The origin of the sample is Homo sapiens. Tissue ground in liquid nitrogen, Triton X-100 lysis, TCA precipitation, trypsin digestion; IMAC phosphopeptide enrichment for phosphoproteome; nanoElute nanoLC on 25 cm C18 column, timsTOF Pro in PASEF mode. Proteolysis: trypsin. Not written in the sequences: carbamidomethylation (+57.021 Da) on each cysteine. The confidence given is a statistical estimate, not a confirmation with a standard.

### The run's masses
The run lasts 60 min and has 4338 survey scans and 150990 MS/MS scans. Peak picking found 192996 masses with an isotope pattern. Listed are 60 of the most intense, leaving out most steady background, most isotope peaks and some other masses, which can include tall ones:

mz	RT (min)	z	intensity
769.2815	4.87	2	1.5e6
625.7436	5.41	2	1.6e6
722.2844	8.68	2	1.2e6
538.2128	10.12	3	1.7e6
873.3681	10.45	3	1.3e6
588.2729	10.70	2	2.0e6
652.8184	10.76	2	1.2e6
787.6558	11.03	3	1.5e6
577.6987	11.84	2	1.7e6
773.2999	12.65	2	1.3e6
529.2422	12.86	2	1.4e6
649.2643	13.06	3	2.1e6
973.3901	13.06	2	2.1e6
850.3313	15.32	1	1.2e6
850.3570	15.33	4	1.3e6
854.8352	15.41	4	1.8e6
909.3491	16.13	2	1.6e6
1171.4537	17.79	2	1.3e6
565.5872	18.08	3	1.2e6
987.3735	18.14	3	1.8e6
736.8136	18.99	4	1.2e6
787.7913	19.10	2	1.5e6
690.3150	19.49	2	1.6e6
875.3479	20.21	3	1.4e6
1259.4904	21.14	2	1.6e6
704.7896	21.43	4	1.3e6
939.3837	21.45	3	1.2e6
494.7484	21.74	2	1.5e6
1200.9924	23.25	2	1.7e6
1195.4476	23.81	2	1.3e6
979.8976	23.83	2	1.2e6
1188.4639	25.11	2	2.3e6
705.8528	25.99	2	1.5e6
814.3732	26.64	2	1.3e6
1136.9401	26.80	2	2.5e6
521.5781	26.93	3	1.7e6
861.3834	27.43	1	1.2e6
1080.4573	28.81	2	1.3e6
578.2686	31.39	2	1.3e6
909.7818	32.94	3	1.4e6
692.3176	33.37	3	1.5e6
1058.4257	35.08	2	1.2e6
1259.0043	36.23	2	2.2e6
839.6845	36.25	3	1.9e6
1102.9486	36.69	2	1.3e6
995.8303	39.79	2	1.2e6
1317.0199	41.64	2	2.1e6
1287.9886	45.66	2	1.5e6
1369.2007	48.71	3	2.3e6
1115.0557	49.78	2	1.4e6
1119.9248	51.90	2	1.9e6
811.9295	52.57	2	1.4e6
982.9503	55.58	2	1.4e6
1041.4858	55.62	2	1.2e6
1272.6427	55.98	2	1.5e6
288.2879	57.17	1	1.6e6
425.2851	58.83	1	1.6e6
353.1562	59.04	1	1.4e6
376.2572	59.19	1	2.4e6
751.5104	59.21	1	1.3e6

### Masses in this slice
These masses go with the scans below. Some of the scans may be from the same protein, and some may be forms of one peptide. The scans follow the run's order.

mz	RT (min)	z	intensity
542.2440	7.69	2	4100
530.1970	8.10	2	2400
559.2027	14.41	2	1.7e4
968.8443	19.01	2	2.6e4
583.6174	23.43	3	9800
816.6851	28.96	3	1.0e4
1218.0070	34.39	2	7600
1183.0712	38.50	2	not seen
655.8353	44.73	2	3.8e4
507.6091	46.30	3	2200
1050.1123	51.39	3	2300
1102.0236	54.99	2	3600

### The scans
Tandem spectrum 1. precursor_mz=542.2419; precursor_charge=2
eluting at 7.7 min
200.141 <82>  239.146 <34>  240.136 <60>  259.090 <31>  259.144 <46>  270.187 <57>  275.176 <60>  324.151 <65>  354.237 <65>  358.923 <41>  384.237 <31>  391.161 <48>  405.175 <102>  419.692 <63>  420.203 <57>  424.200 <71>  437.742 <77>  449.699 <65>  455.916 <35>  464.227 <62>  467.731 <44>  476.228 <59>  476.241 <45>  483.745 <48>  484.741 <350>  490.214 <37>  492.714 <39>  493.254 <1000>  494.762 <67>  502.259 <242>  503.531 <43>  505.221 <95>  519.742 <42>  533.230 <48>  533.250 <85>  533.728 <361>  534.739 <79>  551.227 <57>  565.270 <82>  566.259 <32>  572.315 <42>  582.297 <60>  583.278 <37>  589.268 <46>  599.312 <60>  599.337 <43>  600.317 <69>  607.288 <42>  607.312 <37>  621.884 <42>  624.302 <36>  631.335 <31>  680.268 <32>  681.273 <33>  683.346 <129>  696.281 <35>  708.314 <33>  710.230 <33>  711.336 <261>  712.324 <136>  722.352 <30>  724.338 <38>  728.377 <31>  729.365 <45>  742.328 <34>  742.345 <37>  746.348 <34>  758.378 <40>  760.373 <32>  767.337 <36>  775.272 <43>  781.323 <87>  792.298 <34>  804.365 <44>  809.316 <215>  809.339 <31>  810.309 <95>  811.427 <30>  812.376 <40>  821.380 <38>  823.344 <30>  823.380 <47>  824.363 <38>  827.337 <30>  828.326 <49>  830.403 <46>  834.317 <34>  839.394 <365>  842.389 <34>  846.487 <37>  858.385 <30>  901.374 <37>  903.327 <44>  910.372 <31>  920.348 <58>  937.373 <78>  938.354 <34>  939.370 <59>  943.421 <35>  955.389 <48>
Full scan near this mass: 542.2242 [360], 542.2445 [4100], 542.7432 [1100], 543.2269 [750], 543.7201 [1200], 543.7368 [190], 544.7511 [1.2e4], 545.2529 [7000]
Peaks accounted for: 275.176 y2, 533.250 y4, 384.237 b3, 551.227 b4, 680.268 b5, 809.316 b6, 937.373 b7, 758.378 y6-H3PO4, 476.228 y7-H2O++, 582.297 b5-H3PO4, 711.336 b6-H3PO4, 792.298 b6-NH3, 839.394 b7-H3PO4, 920.348 b7-NH3, 420.203 b7-H3PO4++, 200.141 a2, 781.323 a6, 493.254 parent-H3PO4++, 533.230 parent-H2O++, 533.728 parent-NH3++, 259.090 int EE
Rank 1: NLRS(+79.97)EEQK
Est. probability: 98%

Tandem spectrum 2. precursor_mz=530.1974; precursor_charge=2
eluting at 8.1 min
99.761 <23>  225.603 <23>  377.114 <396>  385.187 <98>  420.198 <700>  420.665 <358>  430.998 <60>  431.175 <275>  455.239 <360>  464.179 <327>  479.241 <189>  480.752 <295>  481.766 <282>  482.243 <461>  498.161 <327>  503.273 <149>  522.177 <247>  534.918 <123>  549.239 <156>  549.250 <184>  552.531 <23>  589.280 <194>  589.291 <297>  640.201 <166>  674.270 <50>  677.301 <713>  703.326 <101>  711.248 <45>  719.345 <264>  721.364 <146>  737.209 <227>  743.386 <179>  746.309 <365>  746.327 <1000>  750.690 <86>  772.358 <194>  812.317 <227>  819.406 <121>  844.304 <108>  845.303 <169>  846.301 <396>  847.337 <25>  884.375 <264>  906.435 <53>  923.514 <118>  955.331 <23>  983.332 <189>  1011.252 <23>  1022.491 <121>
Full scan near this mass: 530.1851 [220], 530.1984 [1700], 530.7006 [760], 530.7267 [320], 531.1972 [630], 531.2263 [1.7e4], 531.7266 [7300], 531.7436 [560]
Peaks accounted for: 420.198 y3, 549.250 y4, 677.301 y5, 844.304 y6, 640.201 b5, 746.327 y6-H3PO4, 955.331 y7-NH3, 737.209 b6-NH3
Rank 1: SQS(+79.97)QENMR
Est. probability: 98%

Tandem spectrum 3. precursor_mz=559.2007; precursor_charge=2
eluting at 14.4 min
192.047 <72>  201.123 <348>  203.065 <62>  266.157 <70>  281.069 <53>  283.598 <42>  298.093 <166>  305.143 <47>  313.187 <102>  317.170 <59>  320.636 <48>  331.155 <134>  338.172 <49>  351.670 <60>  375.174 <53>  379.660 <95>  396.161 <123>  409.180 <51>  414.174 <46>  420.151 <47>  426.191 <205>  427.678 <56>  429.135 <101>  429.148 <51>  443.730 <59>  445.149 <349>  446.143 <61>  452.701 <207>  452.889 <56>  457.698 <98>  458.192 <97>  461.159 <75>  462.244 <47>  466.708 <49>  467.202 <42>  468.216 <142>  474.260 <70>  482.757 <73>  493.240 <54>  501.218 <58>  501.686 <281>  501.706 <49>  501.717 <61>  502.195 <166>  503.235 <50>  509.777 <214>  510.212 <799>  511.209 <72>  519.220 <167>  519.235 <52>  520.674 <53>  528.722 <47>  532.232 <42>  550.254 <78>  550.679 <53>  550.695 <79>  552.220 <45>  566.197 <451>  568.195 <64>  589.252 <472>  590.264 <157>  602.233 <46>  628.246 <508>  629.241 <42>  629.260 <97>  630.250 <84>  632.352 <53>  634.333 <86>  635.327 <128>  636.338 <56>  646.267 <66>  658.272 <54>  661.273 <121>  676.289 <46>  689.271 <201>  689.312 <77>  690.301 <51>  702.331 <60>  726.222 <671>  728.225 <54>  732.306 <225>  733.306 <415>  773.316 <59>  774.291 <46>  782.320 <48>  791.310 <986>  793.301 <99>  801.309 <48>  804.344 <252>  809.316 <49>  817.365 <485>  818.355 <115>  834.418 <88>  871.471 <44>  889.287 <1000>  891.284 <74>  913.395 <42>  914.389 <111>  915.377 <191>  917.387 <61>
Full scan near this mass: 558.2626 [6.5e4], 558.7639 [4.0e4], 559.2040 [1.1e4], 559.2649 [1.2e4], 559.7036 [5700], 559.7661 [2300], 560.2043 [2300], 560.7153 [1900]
Peaks accounted for: 429.135 y3, 566.197 y4, 283.598 y4++, 726.222 y5, 889.287 y6, 445.149 y6++, 501.686 y7++, 552.220 b4, 689.271 b5, 817.365 b6, 409.180 b6++, 203.065 y2-H3PO4, 331.155 y3-H3PO4, 468.216 y4-H3PO4, 628.246 y5-H3PO4, 791.310 y6-H3PO4, 396.161 y6-H3PO4++, 452.701 y7-H3PO4++, 201.123 a2, 661.273 a5, 510.212 parent-H3PO4++, 550.695 parent-NH3++, 298.093 int CH, 426.191 int CHK, 461.159 int YCH, 589.252 int YCHK
Rank 1: DLYCHKS(+79.97)D
Est. probability: 99%

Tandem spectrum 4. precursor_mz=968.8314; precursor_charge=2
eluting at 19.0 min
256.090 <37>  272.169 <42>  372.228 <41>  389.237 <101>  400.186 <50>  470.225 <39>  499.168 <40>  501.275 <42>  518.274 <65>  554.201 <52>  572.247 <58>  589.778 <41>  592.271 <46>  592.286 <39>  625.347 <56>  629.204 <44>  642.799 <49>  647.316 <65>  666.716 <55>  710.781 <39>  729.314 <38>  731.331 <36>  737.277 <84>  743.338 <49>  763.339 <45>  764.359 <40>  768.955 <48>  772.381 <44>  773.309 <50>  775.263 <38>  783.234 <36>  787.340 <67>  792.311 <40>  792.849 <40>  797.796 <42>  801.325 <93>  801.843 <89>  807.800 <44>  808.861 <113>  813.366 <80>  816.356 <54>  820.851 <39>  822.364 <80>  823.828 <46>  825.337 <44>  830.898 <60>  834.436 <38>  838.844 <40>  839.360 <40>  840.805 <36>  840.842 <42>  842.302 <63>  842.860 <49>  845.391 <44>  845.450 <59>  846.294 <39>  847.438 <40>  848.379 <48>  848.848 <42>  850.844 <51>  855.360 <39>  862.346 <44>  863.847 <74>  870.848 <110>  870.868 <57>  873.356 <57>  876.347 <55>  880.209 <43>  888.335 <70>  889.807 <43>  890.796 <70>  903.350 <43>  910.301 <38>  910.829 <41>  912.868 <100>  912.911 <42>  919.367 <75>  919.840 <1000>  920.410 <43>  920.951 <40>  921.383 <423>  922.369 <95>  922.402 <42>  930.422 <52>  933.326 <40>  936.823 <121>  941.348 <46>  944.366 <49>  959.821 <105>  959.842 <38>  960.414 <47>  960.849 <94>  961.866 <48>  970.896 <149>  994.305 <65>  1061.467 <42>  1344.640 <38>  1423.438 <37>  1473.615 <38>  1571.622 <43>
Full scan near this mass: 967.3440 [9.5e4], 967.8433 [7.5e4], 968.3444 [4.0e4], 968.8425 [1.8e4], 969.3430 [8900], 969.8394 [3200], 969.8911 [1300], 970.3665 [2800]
Peaks accounted for: 389.237 y3, 518.274 y4, 647.316 y5, 994.305 b9, 845.391 y7-H3PO4, 919.840 parent-H3PO4++, 959.842 parent-H2O++
Rank 1: (-17.03)-QGEDNS(+79.97)TAQDT(+79.97)EELEK
Est. probability: 60%
Not ruled out: (-17.03)-QGEDNST(+79.97)AQDT(+79.97)EELEK, 20%; (-17.03)-QGEDNS(+79.97)T(+79.97)AQDTEELEK, 10%

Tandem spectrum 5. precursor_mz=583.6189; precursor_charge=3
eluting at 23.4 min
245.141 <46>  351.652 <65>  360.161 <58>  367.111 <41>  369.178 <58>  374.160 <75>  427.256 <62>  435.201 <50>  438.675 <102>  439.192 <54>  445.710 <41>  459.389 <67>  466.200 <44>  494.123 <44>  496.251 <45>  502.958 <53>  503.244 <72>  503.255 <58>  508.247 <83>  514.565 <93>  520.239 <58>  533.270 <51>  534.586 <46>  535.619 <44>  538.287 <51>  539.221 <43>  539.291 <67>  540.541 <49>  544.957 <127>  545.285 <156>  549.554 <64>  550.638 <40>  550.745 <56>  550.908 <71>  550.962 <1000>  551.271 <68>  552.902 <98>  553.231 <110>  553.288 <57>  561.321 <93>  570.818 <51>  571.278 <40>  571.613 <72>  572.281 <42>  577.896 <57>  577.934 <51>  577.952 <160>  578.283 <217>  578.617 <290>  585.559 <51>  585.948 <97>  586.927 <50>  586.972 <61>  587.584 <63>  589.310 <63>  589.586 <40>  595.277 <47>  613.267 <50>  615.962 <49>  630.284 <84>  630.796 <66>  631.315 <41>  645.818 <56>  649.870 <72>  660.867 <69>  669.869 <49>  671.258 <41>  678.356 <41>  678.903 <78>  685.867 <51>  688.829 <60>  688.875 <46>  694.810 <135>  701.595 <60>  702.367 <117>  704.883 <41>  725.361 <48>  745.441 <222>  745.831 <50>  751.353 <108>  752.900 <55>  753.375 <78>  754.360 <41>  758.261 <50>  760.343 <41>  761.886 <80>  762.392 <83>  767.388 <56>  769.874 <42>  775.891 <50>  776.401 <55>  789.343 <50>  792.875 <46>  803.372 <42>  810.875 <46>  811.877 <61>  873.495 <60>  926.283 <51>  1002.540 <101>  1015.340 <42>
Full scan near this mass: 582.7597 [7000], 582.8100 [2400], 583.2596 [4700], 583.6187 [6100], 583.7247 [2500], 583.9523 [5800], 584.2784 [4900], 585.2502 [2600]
Peaks accounted for: 561.321 y5, 745.441 y7, 873.495 y8, 1002.540 y9, 669.869 y12++, 753.375 y13++, 810.875 y14++, 539.221 b4, 374.160 b6++, 630.284 b11++, 694.810 b12++, 751.353 b13++, 660.867 y12-H2O++, 761.886 y14-H3PO4++, 645.818 b12-H3PO4++, 702.367 b13-H3PO4++, 792.875 b14-H2O++, 550.962 parent-H3PO4+++, 466.200 int AHEQ, 762.392 y14-H3PO4++ isotope
Rank 1: KDS(+79.97)KAHEQALAELTK
Est. probability: 99%

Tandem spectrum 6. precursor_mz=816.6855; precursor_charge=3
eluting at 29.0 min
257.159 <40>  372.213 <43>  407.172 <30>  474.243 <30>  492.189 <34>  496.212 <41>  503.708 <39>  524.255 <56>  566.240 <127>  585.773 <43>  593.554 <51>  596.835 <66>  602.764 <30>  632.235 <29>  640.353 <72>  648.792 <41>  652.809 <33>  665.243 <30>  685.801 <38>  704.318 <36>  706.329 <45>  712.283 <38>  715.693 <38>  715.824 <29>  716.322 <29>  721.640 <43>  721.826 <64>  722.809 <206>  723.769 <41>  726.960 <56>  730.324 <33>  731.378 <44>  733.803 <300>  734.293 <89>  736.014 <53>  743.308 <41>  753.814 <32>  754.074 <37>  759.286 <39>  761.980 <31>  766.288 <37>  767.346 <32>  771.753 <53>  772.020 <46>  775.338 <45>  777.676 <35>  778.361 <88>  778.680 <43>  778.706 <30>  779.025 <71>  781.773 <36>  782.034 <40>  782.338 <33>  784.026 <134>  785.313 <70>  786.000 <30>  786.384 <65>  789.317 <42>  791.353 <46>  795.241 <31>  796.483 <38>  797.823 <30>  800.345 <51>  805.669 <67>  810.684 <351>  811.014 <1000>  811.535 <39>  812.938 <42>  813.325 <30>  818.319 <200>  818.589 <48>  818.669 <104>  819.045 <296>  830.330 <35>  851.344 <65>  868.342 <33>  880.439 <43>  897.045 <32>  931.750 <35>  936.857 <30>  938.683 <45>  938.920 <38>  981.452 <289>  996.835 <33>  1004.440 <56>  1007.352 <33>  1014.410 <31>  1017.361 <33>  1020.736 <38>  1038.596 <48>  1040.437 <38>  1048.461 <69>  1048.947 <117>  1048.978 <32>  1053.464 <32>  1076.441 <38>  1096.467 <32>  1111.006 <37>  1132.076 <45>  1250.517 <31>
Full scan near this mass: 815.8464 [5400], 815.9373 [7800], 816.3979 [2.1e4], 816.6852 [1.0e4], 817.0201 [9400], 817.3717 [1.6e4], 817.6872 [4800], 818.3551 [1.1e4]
Peaks accounted for: none
Rank 1: no reliable match

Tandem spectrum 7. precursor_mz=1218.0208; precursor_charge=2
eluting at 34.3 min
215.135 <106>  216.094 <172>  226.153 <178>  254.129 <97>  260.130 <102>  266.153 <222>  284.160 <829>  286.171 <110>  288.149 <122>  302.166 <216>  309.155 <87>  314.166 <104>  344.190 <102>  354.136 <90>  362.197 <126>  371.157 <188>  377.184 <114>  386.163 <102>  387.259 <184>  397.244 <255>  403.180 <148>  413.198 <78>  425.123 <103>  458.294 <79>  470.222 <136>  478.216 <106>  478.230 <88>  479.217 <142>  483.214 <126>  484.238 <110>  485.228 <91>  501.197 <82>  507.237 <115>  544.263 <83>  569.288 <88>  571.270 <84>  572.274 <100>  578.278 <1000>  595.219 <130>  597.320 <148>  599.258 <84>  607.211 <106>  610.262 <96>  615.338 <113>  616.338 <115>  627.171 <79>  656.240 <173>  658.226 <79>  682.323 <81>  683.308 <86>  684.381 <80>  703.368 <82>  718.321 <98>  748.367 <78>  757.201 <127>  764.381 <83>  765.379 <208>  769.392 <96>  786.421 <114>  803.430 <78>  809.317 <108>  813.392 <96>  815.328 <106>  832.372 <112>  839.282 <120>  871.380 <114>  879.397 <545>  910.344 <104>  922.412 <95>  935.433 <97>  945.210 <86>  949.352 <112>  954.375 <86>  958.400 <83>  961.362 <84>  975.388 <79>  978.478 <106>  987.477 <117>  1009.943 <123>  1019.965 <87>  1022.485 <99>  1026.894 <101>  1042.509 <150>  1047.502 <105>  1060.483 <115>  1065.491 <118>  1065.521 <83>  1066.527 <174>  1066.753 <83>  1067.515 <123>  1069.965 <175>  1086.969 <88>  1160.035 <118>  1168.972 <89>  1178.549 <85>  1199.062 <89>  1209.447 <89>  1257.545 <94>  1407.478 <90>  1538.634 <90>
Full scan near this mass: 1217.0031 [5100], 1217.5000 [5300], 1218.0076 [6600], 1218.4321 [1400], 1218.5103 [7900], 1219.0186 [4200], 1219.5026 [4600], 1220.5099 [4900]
Peaks accounted for: 362.197 y3, 578.278 y5, 764.381 y7, 879.397 y8, 978.478 y9, 1065.491 y10, 975.388 y17++, 302.166 b3, 615.338 b6, 344.190 y3-H2O, 1047.502 y10-H2O, 284.160 b3-H2O, 397.244 b4-H2O, 597.320 b6-H2O, 813.392 b8-H2O, 1538.634 b14-H2O, 403.180 int DSVT
Rank 1: ISTIAESEDS(+79.97)QESVDSVTDSQK
Est. probability: 40%
Not ruled out: ISTIAES(+79.97)EDSQESVDSVTDSQK, 30%; ISTIAESEDSQES(+79.97)VDSVTDSQK, 20%

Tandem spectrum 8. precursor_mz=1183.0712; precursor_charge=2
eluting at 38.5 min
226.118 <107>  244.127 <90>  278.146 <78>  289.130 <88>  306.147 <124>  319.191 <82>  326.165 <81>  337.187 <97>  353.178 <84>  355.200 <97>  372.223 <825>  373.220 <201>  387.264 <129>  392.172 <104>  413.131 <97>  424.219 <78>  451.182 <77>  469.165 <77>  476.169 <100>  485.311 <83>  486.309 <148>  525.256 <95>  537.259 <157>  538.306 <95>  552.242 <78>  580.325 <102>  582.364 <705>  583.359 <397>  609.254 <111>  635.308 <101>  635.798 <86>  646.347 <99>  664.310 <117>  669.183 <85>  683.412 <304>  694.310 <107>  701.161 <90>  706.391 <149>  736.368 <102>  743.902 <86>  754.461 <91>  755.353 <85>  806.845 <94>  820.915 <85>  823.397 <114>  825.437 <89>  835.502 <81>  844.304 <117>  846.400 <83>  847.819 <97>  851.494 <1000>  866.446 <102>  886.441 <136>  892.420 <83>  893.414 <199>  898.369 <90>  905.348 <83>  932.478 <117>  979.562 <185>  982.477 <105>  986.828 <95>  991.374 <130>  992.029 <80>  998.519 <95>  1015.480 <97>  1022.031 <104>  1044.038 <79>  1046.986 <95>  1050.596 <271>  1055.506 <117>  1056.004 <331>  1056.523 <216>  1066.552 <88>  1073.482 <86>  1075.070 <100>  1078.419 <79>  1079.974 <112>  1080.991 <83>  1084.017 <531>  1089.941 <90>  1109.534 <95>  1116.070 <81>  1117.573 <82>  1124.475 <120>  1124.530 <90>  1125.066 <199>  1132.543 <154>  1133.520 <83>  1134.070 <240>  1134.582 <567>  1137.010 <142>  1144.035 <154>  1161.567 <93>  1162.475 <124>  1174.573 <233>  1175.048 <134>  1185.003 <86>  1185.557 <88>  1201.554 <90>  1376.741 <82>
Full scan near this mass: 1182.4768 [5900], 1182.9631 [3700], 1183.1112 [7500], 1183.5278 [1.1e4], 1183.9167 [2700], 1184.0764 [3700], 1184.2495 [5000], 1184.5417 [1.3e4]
Peaks accounted for: 372.223 y3, 485.311 y4, 582.364 y5, 683.412 y6, 851.494 y8, 979.562 y9, 1050.596 y10, 1055.506 y20++, 1084.017 y21++, 1132.543 y22++, 353.178 b4, 537.259 b6, 736.368 b8, 823.397 b9, 355.200 y3-NH3, 1046.986 y20-NH3++, 892.420 b10-H3PO4, 1134.070 parent-H3PO4++, 1174.573 parent-NH3++, 1134.582 parent-H3PO4++ isotope
Rank 1: TPGPPSAQSS(+79.97)PIDAQPATPLPQK
Est. probability: 95%

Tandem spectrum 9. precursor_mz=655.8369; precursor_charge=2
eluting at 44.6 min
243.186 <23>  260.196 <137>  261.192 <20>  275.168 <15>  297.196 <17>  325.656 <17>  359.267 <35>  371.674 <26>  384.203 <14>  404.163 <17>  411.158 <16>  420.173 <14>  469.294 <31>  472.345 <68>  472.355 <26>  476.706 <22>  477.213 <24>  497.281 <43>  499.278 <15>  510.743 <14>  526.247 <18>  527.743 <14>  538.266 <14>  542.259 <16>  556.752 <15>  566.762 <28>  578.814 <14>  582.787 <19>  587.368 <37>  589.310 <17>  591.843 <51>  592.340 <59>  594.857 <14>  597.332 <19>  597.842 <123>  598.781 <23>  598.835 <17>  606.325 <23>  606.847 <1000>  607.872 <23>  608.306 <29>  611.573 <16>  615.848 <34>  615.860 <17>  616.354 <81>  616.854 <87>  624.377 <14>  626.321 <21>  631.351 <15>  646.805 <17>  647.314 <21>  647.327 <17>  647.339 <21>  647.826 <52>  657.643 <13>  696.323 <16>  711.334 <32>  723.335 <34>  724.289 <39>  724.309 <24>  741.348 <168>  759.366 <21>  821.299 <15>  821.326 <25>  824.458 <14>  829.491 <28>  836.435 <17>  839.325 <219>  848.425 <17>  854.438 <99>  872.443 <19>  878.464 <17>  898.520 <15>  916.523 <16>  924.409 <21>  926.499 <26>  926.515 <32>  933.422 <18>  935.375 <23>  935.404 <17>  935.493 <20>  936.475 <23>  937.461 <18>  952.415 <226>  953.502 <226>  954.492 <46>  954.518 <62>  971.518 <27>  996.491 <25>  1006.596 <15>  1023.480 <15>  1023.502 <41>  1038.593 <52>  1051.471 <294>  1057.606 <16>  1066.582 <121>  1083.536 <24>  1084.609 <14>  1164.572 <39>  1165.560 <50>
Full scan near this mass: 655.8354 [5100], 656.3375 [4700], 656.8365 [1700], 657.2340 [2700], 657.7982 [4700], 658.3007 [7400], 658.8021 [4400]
Peaks accounted for: 260.196 y2, 359.267 y3, 472.345 y4, 587.368 y5, 829.491 y7, 996.491 y8, 1083.536 y9, 724.309 b6, 839.325 b7, 420.173 b7++, 952.415 b8, 476.706 b8++, 1051.471 b9, 526.247 b9++, 1164.572 b10, 582.787 b10++, 898.520 y8-H3PO4, 384.203 b4-H3PO4, 497.281 b5-H3PO4, 626.321 b6-H3PO4, 741.348 b7-H3PO4, 821.326 b7-H2O, 411.158 b7-H2O++, 854.438 b8-H3PO4, 935.375 b8-NH3, 953.502 b9-H3PO4, 1066.582 b10-H3PO4, 1023.480 a9, 606.847 parent-H3PO4++, 647.327 parent-NH3++, 477.213 b8++ isotope
Rank 1: RASS(+79.97)LEDLVLK
Est. probability: 70%
Not ruled out: RAS(+79.97)SLEDLVLK, 30%

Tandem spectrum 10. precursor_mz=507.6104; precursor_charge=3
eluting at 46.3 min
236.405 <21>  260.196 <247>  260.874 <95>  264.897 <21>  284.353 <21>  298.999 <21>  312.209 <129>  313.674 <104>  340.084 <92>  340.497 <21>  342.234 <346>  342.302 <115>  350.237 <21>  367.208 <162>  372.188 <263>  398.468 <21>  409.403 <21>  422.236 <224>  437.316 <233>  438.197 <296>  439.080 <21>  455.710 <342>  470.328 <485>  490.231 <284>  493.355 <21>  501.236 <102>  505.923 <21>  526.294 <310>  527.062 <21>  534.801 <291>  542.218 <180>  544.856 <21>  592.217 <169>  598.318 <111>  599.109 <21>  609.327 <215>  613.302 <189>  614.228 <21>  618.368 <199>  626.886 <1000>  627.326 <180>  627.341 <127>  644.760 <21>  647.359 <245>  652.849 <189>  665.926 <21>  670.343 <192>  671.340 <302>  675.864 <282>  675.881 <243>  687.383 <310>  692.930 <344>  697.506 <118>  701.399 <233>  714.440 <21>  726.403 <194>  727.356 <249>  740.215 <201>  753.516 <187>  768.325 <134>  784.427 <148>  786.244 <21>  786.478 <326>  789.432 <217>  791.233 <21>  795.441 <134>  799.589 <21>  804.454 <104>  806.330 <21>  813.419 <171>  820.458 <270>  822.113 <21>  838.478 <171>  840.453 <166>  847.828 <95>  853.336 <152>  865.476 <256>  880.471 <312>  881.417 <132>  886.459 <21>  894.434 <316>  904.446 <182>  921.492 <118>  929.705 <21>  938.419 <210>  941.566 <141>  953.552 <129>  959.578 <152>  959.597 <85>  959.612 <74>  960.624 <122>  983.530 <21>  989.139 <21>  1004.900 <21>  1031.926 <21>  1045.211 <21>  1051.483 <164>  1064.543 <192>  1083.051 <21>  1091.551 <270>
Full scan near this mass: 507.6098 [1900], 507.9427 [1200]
Peaks accounted for: 260.196 y2, 470.328 y4, 753.516 y7, 647.359 y11++, 675.864 y12++, 768.325 b7, 938.419 b9, 1051.483 b10, 959.597 y9-H3PO4, 626.886 y12-H3PO4++, 670.343 b7-H3PO4, 727.356 b8-H3PO4, 840.453 b9-H3PO4
Rank 1: GLGVHHS(+79.97)GILPILK
Est. probability: 85%

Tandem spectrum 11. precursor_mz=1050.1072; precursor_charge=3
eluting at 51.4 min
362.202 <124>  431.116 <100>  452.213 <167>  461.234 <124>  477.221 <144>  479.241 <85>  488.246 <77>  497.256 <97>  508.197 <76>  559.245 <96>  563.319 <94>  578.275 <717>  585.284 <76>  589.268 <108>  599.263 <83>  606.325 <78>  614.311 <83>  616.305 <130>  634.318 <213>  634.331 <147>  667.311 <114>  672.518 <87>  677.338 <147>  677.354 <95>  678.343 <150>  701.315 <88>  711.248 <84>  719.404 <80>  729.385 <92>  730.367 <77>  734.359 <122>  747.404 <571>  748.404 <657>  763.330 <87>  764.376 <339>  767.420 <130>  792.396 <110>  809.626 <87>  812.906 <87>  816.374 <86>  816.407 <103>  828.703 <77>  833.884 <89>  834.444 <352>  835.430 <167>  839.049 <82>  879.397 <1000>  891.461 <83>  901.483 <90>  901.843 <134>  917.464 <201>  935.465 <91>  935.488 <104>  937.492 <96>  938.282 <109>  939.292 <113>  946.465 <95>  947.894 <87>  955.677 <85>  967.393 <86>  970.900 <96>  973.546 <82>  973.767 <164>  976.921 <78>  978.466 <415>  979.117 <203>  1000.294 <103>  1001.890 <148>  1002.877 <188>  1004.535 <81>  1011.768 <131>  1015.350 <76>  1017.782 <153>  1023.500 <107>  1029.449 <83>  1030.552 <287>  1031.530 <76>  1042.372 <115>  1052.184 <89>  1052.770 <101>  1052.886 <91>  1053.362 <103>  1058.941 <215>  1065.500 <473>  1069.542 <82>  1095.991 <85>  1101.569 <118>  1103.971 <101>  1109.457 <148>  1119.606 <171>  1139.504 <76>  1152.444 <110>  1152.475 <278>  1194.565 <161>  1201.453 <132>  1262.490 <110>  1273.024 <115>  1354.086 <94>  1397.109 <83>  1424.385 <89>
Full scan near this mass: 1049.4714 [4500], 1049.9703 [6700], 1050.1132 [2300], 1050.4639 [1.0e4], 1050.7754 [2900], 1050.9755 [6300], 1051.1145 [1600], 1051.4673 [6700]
Peaks accounted for: 362.202 y3, 477.221 y4, 578.275 y5, 677.354 y6, 764.376 y7, 879.397 y8, 978.466 y9, 1065.500 y10, 1194.565 y11, 1015.350 y17++, 1201.453 y21++, 634.318 b6, 747.404 b7, 834.444 b8, 935.488 b9, 1119.606 b11, 589.268 y11-NH3++, 901.843 y16-H3PO4++, 1001.890 y18-H3PO4++, 1042.372 y18-NH3++, 1152.475 y21-H3PO4++, 1273.024 y23-H3PO4++, 488.246 b5-H2O, 616.305 b6-H2O, 729.385 b7-H2O, 730.367 b7-NH3, 917.464 b9-H2O, 1030.552 b10-H2O, 1031.530 b10-NH3, 606.325 a6, 719.404 a7
Rank 1: LFSGTQISTIAES(+79.97)EDS(+79.97)QESVDSVTDSQK
Est. probability: 99%

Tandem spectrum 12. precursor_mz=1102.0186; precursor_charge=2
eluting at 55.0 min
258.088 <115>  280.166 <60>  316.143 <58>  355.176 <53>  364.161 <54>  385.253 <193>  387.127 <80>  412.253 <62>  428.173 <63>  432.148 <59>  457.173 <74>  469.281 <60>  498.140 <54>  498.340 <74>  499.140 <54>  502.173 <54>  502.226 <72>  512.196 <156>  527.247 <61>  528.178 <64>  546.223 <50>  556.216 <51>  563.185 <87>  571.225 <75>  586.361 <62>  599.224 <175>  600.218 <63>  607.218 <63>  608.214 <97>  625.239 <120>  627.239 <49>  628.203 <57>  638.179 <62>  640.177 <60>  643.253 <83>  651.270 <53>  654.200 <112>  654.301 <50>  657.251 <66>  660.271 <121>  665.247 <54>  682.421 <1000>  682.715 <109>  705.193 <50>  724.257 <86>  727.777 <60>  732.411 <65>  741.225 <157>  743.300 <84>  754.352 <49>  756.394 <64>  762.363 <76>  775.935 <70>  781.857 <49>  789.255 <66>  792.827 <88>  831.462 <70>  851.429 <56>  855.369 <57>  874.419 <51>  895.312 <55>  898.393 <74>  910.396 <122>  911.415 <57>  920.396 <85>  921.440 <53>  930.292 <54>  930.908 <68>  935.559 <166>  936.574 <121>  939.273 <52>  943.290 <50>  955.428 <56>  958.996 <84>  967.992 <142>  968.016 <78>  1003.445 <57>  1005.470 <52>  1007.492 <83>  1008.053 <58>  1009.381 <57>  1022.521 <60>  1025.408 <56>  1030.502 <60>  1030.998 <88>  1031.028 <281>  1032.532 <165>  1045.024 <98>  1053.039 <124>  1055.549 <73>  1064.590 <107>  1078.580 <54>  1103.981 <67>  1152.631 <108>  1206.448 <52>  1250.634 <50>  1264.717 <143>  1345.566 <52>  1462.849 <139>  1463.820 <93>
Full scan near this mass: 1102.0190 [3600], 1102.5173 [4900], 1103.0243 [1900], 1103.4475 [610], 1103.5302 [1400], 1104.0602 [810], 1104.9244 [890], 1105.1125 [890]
Peaks accounted for: 385.253 y3, 498.340 y4, 682.421 y6, 935.559 y9, 1064.590 y10, 1264.717 y12, 1462.849 y14, 967.992 y18++, 654.200 b5, 741.225 b6, 958.996 y18-H2O++, 556.216 b5-H3PO4, 643.253 b6-H3PO4, 1053.039 parent-H3PO4++
Rank 1: TS(+79.97)PCQSPTISEGPVPSLPIR
Est. probability: 55%
Not ruled out: TSPCQS(+79.97)PTISEGPVPSLPIR, 20%; T(+79.97)SPCQSPTISEGPVPSLPIR, 15%

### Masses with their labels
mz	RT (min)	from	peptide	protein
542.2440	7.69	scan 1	NLRS(+79.97)EEQK	MTDH
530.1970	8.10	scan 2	SQS(+79.97)QENMR	SYNJ1
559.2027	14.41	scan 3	DLYCHKS(+79.97)D	CREB1
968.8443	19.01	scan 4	(-17.03)-QGEDNS(+79.97)TAQDT(+79.97)EELEK (site uncertain)	MTDH
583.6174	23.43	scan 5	KDS(+79.97)KAHEQALAELTK	SKIC2
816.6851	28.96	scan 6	unknown	-
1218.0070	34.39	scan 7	ISTIAESEDS(+79.97)QESVDSVTDSQK (site uncertain)	CREB1
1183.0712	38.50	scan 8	TPGPPSAQSS(+79.97)PIDAQPATPLPQK	SYNJ1
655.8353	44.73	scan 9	RASS(+79.97)LEDLVLK (site uncertain)	SKIC2
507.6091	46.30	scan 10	GLGVHHS(+79.97)GILPILK	SKIC2
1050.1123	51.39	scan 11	LFSGTQISTIAES(+79.97)EDS(+79.97)QESVDSVTDSQK	a variant or close relative of CREB1
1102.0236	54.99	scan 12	TS(+79.97)PCQSPTISEGPVPSLPIR (site uncertain)	SYNJ1

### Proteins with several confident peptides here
- Scans 1 and 4: 2 peptides of Protein LYRIC (MTDH, Q86UE4). These scans cover residues 108-115 and 452-467 of its 582 residues.
- Scans 2, 8 and 12: 3 peptides of Synaptojanin-1 (SYNJ1, O43426). These scans cover residues 1048-1067, 1075-1097 and 1383-1390 of its 1573 residues.
- Scans 3, 7 and 11: 3 peptides of Cyclic AMP-responsive element-binding protein 1 (CREB1, P16220) or of its close relatives.
- Scans 5, 9 and 10: 3 peptides of Superkiller complex protein 2 (SKIC2, Q15477). These scans cover residues 253-263, 631-644 and 777-791 of its 1246 residues.